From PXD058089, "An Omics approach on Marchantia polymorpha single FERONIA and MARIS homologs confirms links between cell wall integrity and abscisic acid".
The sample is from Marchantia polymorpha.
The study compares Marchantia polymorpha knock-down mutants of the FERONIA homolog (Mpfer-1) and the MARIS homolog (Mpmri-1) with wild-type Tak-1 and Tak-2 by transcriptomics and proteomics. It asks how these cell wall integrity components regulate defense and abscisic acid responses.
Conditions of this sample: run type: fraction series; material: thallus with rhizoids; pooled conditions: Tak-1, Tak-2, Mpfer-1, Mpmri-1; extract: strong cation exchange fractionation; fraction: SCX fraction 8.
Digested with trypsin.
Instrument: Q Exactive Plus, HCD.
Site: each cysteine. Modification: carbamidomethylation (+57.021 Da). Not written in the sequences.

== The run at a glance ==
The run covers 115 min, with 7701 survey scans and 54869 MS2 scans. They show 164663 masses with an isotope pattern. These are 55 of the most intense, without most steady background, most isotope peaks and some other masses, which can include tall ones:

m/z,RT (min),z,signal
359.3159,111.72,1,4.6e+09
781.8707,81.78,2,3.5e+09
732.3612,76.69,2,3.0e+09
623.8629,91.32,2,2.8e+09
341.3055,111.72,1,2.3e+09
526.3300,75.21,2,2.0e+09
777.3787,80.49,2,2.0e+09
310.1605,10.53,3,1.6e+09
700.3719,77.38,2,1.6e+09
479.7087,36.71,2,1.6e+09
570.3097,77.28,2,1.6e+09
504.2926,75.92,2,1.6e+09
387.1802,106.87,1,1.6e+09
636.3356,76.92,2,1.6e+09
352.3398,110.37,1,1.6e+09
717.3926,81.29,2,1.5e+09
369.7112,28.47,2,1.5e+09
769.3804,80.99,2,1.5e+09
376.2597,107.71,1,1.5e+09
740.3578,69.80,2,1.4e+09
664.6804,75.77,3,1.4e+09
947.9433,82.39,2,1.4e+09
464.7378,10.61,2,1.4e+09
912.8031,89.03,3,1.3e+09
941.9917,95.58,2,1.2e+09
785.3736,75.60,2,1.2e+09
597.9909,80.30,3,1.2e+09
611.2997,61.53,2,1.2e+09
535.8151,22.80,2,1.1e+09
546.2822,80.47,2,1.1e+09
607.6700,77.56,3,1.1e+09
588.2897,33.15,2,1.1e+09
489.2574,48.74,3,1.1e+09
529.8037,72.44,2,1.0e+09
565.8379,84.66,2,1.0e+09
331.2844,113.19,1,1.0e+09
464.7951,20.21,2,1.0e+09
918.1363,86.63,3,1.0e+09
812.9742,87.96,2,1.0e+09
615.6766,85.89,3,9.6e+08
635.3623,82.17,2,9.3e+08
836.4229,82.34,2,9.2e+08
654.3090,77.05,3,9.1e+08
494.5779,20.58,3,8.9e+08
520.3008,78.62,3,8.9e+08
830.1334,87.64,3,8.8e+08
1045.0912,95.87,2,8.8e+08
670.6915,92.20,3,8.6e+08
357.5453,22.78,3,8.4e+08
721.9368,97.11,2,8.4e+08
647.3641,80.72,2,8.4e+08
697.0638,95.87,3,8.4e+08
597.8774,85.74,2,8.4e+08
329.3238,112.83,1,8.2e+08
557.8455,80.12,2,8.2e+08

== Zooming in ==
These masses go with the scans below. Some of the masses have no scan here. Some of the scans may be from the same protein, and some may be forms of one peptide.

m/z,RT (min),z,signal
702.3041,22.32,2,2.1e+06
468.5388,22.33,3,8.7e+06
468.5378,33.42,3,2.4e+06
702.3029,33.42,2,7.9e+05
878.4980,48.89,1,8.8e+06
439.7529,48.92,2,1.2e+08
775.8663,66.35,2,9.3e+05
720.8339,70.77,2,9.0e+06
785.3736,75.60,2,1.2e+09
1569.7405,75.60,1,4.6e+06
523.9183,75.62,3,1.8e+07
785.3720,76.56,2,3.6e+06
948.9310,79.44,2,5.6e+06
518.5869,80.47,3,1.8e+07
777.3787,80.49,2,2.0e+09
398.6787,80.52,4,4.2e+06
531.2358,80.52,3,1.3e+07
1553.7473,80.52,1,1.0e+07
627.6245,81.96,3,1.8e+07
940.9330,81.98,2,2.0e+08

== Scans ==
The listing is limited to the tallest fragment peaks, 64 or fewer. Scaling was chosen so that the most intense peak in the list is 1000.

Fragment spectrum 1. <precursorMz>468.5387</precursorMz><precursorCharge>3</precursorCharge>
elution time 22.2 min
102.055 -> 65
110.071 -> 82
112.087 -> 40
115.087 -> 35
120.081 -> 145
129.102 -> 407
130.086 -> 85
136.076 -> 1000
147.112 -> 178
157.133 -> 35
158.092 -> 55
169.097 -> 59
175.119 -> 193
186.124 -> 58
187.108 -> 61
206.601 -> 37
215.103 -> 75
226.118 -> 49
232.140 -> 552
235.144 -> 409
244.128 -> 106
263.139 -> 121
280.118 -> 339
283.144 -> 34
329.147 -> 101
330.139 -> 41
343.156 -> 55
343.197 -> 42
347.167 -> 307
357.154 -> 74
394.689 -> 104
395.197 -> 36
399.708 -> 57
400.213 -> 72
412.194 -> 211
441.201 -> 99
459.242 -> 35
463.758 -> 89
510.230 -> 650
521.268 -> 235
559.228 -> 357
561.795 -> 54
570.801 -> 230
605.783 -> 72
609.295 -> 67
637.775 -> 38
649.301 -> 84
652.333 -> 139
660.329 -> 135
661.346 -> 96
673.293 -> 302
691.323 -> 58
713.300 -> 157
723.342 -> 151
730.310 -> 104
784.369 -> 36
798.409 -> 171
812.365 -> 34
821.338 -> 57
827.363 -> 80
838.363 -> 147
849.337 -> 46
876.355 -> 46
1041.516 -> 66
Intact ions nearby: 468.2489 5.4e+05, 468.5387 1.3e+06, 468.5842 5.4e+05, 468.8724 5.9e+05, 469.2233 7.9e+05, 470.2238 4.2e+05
Leading candidate: EGSRM(ox)PGYYDGR (very high, 99%)
Ions assigned:
- a1, 102.055
- imm(R-17), 112.087
- imm(Y), 136.076
- y1-17, 158.092
- y1, 175.119
- b4-18(2+), 206.601
- y2, 232.140
- b5-18(2+), 280.118
- y3-17, 330.139
- y3, 347.167
- b7-18(2+), 357.154
- b4-18, 412.194
- y4, 510.230
- b5-18, 559.228
- y11-64(2+), 605.783
- y11(2+), 637.775
- y5, 673.293
- b7-18, 713.300
- y6, 730.310
- y7, 827.363

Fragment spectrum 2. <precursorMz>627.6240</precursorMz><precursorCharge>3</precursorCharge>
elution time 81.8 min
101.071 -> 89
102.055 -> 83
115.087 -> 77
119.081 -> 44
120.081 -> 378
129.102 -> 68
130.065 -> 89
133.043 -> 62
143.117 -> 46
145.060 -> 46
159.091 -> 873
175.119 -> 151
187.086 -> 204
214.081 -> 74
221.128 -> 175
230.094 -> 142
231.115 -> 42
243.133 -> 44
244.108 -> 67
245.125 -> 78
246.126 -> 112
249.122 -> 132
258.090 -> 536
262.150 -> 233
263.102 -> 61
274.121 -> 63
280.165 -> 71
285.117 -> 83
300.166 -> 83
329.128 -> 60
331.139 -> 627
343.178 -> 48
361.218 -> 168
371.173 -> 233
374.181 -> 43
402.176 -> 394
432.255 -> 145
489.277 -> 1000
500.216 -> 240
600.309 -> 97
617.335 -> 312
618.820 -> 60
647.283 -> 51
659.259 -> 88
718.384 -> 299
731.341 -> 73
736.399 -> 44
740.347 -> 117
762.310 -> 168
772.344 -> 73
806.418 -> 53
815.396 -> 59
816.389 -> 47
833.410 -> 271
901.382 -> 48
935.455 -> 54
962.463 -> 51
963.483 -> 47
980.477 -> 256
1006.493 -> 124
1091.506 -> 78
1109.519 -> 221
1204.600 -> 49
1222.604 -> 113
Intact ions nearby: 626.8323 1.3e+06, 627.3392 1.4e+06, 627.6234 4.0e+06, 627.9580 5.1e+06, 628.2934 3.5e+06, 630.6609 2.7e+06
Leading candidate: SGWAPCIEFDTQGAVSR (very high, 99%)
Ions assigned:
- imm(Q), 101.071
- imm(E), 102.055
- imm(F), 120.081
- imm(C(cam)), 133.043
- b2, 145.060
- imm(W), 159.091
- y1, 175.119
- PC-28 internal, 230.094
- IE internal, 243.133
- GW internal, 244.108
- y2-17, 245.125
- CI-28 internal, 246.126
- PC internal, 258.090
- y2, 262.150
- FD internal, 263.102
- CI internal, 274.121
- y6-18(2+), 300.166
- APC internal, 329.128
- b3, 331.139
- y3, 361.218
- PCI internal, 371.173
- a4, 374.181
- b4, 402.176
- y4, 432.255
- y5, 489.277
- PCIE internal, 500.216
- y6-17, 600.309
- y6, 617.335
- PCIEF internal, 647.283
- b6, 659.259
- y7, 718.384
- y13-18(2+), 731.341
- y13(2+), 740.347
- PCIEFD internal, 762.310
- b7, 772.344
- y8-18, 815.396
- y8-17, 816.389
- y8, 833.410
- b8, 901.382
- y9-18, 962.463
- y9, 980.477
- y10-18, 1091.506
- y10, 1109.519
- y11-18, 1204.600
- y11, 1222.604

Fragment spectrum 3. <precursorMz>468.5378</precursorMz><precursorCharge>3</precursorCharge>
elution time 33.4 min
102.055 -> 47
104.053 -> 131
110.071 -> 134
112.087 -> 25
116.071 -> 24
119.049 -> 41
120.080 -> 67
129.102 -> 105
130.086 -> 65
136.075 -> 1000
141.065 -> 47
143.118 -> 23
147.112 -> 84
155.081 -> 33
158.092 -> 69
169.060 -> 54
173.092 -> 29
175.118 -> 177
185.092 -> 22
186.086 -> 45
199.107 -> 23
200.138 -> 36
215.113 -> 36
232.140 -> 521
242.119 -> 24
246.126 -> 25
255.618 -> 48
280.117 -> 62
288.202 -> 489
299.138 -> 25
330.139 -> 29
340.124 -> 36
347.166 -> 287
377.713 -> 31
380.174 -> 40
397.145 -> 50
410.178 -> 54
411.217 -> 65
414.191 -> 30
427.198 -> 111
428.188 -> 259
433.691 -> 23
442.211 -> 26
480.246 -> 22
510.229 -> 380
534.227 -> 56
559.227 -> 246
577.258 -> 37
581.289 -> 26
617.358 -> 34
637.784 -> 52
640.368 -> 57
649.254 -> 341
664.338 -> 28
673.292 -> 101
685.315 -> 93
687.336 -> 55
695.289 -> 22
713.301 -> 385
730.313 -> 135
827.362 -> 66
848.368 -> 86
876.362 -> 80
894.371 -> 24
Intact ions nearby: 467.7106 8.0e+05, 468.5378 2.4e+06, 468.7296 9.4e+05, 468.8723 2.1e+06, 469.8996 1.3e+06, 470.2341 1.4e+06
Same precursor as scan 1, but 11 min later. Recurring here: scan 1's y1, y2, y3, y4, y5, y6, y7 and y11(2+).
Leading candidate: EGSRM(ox)PGYYDGR (very high, 99%)
Ions assigned:
- a1, 102.055
- imm(M), 104.053
- imm(R-17), 112.087
- imm(Y), 136.075
- PG internal, 155.081
- y1-17, 158.092
- b2-18, 169.060
- y1, 175.118
- y2-17, 215.113
- y2, 232.140
- y4(2+), 255.618
- b5-18(2+), 280.117
- y3-17, 330.139
- y3, 347.166
- y7(2+), 414.191
- y4, 510.229
- b5-18, 559.227
- y11(2+), 637.784
- y5, 673.292
- b7-18, 713.301
- y6, 730.313
- y7, 827.362
- b8-18, 876.362
- b8, 894.371

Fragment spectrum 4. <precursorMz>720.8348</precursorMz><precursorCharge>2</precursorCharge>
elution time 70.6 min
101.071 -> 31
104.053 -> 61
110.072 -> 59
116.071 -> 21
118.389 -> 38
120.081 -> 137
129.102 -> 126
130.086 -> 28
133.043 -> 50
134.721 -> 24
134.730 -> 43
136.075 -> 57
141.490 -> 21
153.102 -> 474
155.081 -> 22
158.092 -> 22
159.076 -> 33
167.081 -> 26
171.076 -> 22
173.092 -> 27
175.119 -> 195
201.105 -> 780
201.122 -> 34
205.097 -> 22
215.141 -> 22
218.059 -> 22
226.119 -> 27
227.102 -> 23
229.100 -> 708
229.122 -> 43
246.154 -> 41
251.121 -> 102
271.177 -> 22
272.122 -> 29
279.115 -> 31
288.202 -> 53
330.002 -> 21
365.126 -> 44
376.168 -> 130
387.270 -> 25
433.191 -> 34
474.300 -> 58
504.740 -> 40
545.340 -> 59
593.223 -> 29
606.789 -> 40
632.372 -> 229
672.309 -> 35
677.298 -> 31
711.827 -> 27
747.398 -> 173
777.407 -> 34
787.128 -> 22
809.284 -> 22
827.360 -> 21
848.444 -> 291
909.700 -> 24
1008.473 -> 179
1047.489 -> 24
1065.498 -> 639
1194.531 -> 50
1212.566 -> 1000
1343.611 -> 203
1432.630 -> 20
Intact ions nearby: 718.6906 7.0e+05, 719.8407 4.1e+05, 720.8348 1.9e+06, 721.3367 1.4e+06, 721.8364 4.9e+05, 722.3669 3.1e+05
Leading candidate: PMFGCTDSASVLR (very high, 99%)
Ions assigned:
- imm(M), 104.053
- imm(F), 120.081
- imm(C(cam)), 133.043
- y1-17, 158.092
- SA internal, 159.076
- y1, 175.119
- a2, 201.105
- FG internal, 205.097
- GC internal, 218.059
- b2, 229.100
- MF-28 internal, 251.121
- y2-17, 271.177
- MF internal, 279.115
- y2, 288.202
- FGC internal, 365.126
- b3, 376.168
- y3, 387.270
- b4, 433.191
- y4, 474.300
- y9(2+), 504.740
- y5, 545.340
- b5, 593.223
- y11(2+), 606.789
- y6, 632.372
- y12(2+), 672.309
- p-18(2+), 711.827
- y7, 747.398
- b7, 809.284
- y8, 848.444
- y9, 1008.473
- y10-18, 1047.489
- y10, 1065.498
- y11, 1212.566
- y12, 1343.611

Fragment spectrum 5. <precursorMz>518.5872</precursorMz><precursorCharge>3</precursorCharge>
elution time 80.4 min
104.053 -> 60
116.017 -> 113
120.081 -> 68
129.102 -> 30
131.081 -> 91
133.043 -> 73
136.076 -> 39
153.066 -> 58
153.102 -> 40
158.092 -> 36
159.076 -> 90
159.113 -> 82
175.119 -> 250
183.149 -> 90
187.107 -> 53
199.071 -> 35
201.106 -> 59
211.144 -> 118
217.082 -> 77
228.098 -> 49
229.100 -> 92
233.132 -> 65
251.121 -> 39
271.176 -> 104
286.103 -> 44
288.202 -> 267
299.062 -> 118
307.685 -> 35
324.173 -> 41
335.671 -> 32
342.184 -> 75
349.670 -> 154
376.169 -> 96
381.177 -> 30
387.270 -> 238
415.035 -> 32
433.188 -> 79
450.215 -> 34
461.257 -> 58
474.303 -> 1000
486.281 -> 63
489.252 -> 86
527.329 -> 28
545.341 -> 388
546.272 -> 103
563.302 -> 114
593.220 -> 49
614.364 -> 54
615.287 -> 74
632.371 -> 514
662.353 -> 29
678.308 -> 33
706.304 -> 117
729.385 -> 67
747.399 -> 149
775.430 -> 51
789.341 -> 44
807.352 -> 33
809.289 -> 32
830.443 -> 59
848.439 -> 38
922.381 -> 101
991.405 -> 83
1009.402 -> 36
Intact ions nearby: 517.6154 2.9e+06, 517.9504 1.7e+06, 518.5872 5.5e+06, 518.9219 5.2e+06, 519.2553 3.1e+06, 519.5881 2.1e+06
Relative to scan 4, the neutral mass is about 113.08 Da heavier. Shared peaks include scan 4's y1, y2, y3, y4, y5, y6, y7 and y8. Shifted by that mass: that scan's b2 to 342.184 (b3 here), b3 to 489.252 (b4 here), b4 to 546.272 (b5 here), b5 to 706.304 (b6 here), b7 to 922.381 (b8 here).
Leading candidate: LPMFGCTDSASVLR (very high, 99%)
Ions assigned:
- imm(M), 104.053
- imm(F), 120.081
- SA-28 internal, 131.081
- imm(C(cam)), 133.043
- y1-17, 158.092
- SA internal, 159.076
- SV-28 internal, 159.113
- y1, 175.119
- a2, 183.149
- SV internal, 187.107
- TD-18 internal, 199.071
- PM-28 internal, 201.106
- b2, 211.144
- TD internal, 217.082
- PM internal, 229.100
- y2-17, 271.176
- y2, 288.202
- y6-18(2+), 307.685
- b3-18, 324.173
- b3, 342.184
- PMF internal, 376.169
- y3, 387.270
- PMFG internal, 433.188
- a4, 461.257
- y4, 474.303
- b4, 489.252
- y5-18, 527.329
- y5, 545.341
- b5, 546.272
- PMFGC internal, 593.220
- y6-18, 614.364
- y6, 632.371
- a6, 678.308
- b6, 706.304
- y7-18, 729.385
- y7, 747.399
- b7-18, 789.341
- b7, 807.352
- y8-18, 830.443
- y8, 848.439
- b8, 922.381
- b9-18, 991.405
- b9, 1009.402

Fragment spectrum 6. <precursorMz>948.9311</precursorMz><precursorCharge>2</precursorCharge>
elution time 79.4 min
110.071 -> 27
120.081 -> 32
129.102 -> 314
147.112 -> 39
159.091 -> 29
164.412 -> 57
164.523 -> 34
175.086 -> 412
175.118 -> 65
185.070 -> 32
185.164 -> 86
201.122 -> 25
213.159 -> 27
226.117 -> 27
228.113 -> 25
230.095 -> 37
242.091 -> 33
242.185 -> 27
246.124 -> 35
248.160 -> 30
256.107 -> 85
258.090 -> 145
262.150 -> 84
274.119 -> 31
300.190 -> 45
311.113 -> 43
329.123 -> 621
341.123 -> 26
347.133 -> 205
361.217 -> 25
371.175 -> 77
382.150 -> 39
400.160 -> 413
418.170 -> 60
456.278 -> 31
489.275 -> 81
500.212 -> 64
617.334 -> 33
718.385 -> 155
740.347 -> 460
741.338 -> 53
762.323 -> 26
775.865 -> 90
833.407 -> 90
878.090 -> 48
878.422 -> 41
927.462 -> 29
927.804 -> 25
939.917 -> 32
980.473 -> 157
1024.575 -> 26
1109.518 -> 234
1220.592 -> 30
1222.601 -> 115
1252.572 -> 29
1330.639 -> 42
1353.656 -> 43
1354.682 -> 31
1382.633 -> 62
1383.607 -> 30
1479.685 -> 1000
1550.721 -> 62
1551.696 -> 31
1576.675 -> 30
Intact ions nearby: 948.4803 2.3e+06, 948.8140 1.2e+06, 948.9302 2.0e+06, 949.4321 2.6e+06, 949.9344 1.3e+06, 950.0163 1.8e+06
Relative to scan 2, the neutral mass is about 16.00 Da heavier. The peaks in common include scan 2's y5, y6, y7, y8, y9, y10, y11 and y13(2+). Moved by the same mass: scan 2's b3 to 347.133, b4 to 418.170.
Leading candidate: SGW(ox)APCIEFDTQGAVSR (moderate, 75%)
Ions assigned:
- imm(F), 120.081
- imm(W), 159.091
- y1, 175.118
- PC-28 internal, 230.095
- W(ox)A-28 internal, 246.124
- PC internal, 258.090
- y2, 262.150
- W(ox)A internal, 274.119
- b3-18, 329.123
- b3, 347.133
- y3, 361.217
- PCI internal, 371.175
- b4-18, 400.160
- b4, 418.170
- y5, 489.275
- PCIE internal, 500.212
- y6, 617.334
- y7, 718.385
- y13(2+), 740.347
- y14(2+), 775.865
- y8, 833.407
- p-18(2+), 939.917
- y9, 980.473
- y10, 1109.518
- y11, 1222.601
- y12, 1382.633
- y13, 1479.685
- y14, 1550.721

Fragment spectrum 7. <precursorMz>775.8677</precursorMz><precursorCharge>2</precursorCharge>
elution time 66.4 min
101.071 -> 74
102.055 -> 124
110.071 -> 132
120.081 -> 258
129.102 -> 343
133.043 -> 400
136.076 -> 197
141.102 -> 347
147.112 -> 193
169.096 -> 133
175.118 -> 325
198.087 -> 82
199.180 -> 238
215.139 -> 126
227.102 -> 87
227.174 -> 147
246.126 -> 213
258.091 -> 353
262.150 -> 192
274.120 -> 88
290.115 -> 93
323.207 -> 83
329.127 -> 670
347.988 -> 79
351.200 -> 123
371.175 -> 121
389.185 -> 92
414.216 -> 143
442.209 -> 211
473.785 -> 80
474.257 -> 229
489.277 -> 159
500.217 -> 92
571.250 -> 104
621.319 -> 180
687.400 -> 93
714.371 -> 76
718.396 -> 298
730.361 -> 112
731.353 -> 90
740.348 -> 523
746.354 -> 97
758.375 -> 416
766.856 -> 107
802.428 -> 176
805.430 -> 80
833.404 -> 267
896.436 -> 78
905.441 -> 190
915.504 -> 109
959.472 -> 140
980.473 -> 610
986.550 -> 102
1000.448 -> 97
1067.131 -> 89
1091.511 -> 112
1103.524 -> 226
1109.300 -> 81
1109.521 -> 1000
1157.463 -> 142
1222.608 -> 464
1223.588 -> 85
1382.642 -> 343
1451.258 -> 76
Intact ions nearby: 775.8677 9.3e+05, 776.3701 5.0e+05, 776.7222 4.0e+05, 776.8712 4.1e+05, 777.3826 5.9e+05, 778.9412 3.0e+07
Compared with scan 2, the neutral mass is about 330.13 Da lighter. Shared peaks include that scan's y2, y5, y7, y8, y9, y10, y11 and y13(2+). Shifted by that mass: that scan's b6 to 329.127 (b3 here), b7 to 442.209 (b4 here), b8 to 571.250 (b5 here).
Leading candidate: APCIEFDTQGAVSR (very high, 99%)
Ions assigned:
- imm(Q), 101.071
- imm(E), 102.055
- imm(F), 120.081
- imm(C(cam)), 133.043
- a2, 141.102
- b2, 169.096
- y1, 175.118
- CI-28 internal, 246.126
- PC internal, 258.091
- y2, 262.150
- CI internal, 274.120
- b3, 329.127
- PCI internal, 371.175
- a4, 414.216
- b4, 442.209
- y5, 489.277
- PCIE internal, 500.217
- b5, 571.250
- y7, 718.396
- y13-18(2+), 731.353
- y13(2+), 740.348
- p-18(2+), 766.856
- y8, 833.404
- y9, 980.473
- y10-18, 1091.511
- y10, 1109.521
- y11, 1222.608
- y12, 1382.642

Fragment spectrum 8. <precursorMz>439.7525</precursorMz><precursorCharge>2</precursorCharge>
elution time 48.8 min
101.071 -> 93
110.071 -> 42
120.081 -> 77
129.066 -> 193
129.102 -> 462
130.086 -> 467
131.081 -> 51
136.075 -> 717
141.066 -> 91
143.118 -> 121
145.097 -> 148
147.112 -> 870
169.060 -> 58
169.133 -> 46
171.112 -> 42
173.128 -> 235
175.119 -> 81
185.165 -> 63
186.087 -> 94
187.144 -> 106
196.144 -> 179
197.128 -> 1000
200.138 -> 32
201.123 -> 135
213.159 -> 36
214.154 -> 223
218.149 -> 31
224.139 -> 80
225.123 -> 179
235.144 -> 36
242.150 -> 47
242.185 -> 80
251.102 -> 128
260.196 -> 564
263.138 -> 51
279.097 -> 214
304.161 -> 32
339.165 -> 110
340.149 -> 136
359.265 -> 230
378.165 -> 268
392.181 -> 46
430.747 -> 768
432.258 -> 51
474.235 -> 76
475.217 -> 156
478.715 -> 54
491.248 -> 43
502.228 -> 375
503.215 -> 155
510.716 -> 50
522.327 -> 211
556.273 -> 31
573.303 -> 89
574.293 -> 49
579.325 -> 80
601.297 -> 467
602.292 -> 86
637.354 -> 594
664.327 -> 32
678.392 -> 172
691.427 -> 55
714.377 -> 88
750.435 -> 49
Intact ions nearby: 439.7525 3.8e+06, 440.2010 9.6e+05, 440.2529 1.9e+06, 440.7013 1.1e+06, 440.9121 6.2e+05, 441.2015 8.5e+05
Leading candidate: QIDYVIK (very high, 99%)
Ions assigned:
- a1, 101.071
- y1-18, 129.102
- y1-17, 130.086
- imm(Y), 136.075
- y1, 147.112
- VI-28 internal, 185.165
- VI internal, 213.159
- a2, 214.154
- b2-18, 224.139
- b2-17, 225.123
- YV-28 internal, 235.144
- b2, 242.150
- y2-18, 242.185
- DY-28 internal, 251.102
- y2, 260.196
- YV internal, 263.138
- DY internal, 279.097
- b3-18, 339.165
- b3-17, 340.149
- y3, 359.265
- DYV internal, 378.165
- IDY internal, 392.181
- p-18(2+), 430.747
- IDYV internal, 491.248
- b4-18, 502.228
- b4-17, 503.215
- y4, 522.327
- b5-18, 601.297
- y5, 637.354
- b6-18, 714.377
- y6, 750.435

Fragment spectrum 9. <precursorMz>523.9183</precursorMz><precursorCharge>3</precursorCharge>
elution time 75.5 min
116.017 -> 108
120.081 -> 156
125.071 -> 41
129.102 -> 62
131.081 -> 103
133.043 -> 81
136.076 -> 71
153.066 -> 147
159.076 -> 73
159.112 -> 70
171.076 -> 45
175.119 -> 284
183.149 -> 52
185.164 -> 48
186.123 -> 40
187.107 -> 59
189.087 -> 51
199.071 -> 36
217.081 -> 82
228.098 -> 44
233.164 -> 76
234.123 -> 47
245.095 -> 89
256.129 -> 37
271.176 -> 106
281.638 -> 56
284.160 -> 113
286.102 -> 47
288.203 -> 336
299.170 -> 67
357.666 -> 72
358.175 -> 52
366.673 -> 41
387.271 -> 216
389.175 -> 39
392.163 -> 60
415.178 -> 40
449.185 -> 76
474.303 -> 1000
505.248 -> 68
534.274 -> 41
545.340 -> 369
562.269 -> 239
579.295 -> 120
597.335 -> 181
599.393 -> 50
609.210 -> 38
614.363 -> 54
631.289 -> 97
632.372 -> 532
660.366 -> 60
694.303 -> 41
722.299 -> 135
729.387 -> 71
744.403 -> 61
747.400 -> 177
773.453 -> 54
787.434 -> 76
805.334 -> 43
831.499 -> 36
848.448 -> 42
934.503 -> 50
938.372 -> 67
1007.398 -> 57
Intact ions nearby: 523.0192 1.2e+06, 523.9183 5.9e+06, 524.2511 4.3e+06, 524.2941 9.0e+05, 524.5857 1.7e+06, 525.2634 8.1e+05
Relative to scan 5, this peptide measures about 15.99 Da heavier. Recurring here: scan 5's y1, y2, y3, y4, y5, y6, y7 and y8. Shifted by that mass: that scan's b4 to 505.248, b5 to 562.269, b6 to 722.299, b8 to 938.372.
Leading candidate: LPM(ox)FGCTDSASVLR (very high, 98%)
Ions assigned:
- imm(F), 120.081
- SA-28 internal, 131.081
- imm(C(cam)), 133.043
- SA internal, 159.076
- SV-28 internal, 159.112
- y1, 175.119
- a2, 183.149
- SV internal, 187.107
- TD-28 internal, 189.087
- TD-18 internal, 199.071
- TD internal, 217.081
- PM(ox) internal, 245.095
- y2-17, 271.176
- y2, 288.203
- y3, 387.271
- PM(ox)F internal, 392.163
- PM(ox)FG internal, 449.185
- y4, 474.303
- b4, 505.248
- a5, 534.274
- y5, 545.340
- b5, 562.269
- y6-18, 614.363
- y6, 632.372
- a6, 694.303
- b6, 722.299
- y7-18, 729.387
- y7, 747.400
- b7-18, 805.334
- y8, 848.448
- b8, 938.372
- b9-18, 1007.398

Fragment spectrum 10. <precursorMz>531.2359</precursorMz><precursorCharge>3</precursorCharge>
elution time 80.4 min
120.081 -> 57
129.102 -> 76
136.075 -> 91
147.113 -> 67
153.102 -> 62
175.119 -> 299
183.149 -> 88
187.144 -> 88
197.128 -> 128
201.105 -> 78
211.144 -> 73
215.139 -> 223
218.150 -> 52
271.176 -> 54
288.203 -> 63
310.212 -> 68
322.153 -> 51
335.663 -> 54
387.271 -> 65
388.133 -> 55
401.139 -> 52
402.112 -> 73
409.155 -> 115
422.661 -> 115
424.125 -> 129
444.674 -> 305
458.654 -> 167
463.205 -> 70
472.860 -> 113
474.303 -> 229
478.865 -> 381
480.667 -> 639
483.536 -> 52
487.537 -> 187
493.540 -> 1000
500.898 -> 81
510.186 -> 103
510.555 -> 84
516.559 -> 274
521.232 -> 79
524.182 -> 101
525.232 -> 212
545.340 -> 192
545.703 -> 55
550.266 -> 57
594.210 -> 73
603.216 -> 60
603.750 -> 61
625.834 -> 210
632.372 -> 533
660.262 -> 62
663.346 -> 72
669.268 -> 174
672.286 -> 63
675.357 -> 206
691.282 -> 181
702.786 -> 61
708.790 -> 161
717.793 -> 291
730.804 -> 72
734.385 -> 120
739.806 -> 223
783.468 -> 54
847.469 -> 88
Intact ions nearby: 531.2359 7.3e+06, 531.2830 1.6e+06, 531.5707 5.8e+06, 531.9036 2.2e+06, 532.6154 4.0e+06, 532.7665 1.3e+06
Relative to scan 5, this peptide measures about 37.95 Da heavier. The peaks in common include scan 5's b2, y1, y2, y3, y4, y5 and y6.
Leading candidate: LPMFGCTDSASVLR + a calcium ion in place of two protons (+37.947 Da) (site open) (high, 90%)
Ions assigned:
- imm(F), 120.081
- y1, 175.119
- a2, 183.149
- b2, 211.144
- y2-17, 271.176
- y2, 288.203
- y3, 387.271
- y4, 474.303
- y13(3+), 493.540
- p-18(3+), 525.232
- y5, 545.340
- y6, 632.372
- y12(2+), 691.282
- y13-18(2+), 730.804
- y13(2+), 739.806

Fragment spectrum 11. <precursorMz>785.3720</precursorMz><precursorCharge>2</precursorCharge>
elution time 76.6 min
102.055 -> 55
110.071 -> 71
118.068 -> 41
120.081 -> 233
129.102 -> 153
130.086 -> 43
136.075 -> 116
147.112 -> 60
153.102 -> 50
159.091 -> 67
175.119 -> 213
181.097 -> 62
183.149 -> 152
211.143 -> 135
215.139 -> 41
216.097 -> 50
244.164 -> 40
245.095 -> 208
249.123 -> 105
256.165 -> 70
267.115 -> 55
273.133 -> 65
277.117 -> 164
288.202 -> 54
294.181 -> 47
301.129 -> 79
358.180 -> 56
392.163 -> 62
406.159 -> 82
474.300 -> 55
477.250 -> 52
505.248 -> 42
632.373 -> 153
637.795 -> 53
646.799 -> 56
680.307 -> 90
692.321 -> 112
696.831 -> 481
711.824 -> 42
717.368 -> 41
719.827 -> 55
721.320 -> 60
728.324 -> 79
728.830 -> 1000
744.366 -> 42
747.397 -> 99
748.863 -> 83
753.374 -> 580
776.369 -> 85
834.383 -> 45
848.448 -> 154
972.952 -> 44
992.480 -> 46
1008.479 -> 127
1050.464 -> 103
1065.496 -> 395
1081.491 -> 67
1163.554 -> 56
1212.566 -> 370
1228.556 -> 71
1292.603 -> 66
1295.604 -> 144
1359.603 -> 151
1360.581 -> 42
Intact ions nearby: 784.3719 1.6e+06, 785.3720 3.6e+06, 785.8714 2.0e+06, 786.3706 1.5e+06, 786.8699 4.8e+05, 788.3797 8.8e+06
The same neutral mass as scan 9, at another charge. The peaks in common include that scan's b4, y1, y2, y4, y6, y7 and y8.
Leading candidate: LPM(ox)FGCTDSASVLR (very high, 99%)
Ions assigned:
- imm(F), 120.081
- y1, 175.119
- a2, 183.149
- b2, 211.143
- PM(ox) internal, 245.095
- y2, 288.202
- b3-64, 294.181
- b3, 358.180
- PM(ox)F internal, 392.163
- y4, 474.300
- a4, 477.250
- b4, 505.248
- y6, 632.373
- y12(2+), 680.307
- y13-64(2+), 696.831
- y13-18(2+), 719.827
- y13(2+), 728.830
- y7, 747.397
- p-64(2+), 753.374
- p-18(2+), 776.369
- y8, 848.448
- y9, 1008.479
- y10, 1065.496
- y11, 1212.566
- y12-64, 1295.604
- y12, 1359.603

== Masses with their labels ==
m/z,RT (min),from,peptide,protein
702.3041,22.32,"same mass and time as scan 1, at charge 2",EGSRM(ox)PGYYDGR,RBCS
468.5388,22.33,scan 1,EGSRM(ox)PGYYDGR,RBCS
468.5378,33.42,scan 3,EGSRM(ox)PGYYDGR,RBCS
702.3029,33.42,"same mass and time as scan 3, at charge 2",EGSRM(ox)PGYYDGR,RBCS
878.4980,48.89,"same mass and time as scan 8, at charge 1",QIDYVIK,RBCS
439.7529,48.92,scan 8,QIDYVIK,RBCS
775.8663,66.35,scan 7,APCIEFDTQGAVSR,RBCS
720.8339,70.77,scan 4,PMFGCTDSASVLR,RBCS
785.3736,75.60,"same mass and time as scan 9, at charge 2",LPM(ox)FGCTDSASVLR,RBCS
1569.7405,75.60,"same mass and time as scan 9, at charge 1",LPM(ox)FGCTDSASVLR,RBCS
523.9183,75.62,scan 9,LPM(ox)FGCTDSASVLR,RBCS
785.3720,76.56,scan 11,LPM(ox)FGCTDSASVLR,RBCS
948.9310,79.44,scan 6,SGW(ox)APCIEFDTQGAVSR (uncertain),"RBCS, if the peptide is right"
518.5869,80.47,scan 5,LPMFGCTDSASVLR,RBCS
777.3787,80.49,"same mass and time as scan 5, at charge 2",LPMFGCTDSASVLR,RBCS
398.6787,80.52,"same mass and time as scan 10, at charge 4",LPMFGCTDSASVLR + a calcium ion in place of two protons (+37.947 Da) (site open),RBCS
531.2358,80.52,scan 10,"LPMFGCTDSASVLR, carrying a calcium ion in place of two protons (+37.947 Da) at an undetermined site",RBCS
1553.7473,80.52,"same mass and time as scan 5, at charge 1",LPMFGCTDSASVLR,RBCS
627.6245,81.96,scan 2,SGWAPCIEFDTQGAVSR,RBCS
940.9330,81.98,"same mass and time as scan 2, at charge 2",SGWAPCIEFDTQGAVSR,RBCS

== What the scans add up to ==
- Scans 1, 2, 3, 4, 5, 7, 8, 9, 10 and 11: 6 peptides of Ribulose bisphosphate carboxylase small subunit, chloroplastic (RBCS, A0A176WD83). These scans cover residues 88-123 and 130-143 of its 182 residues. Scan 6 may belong here too.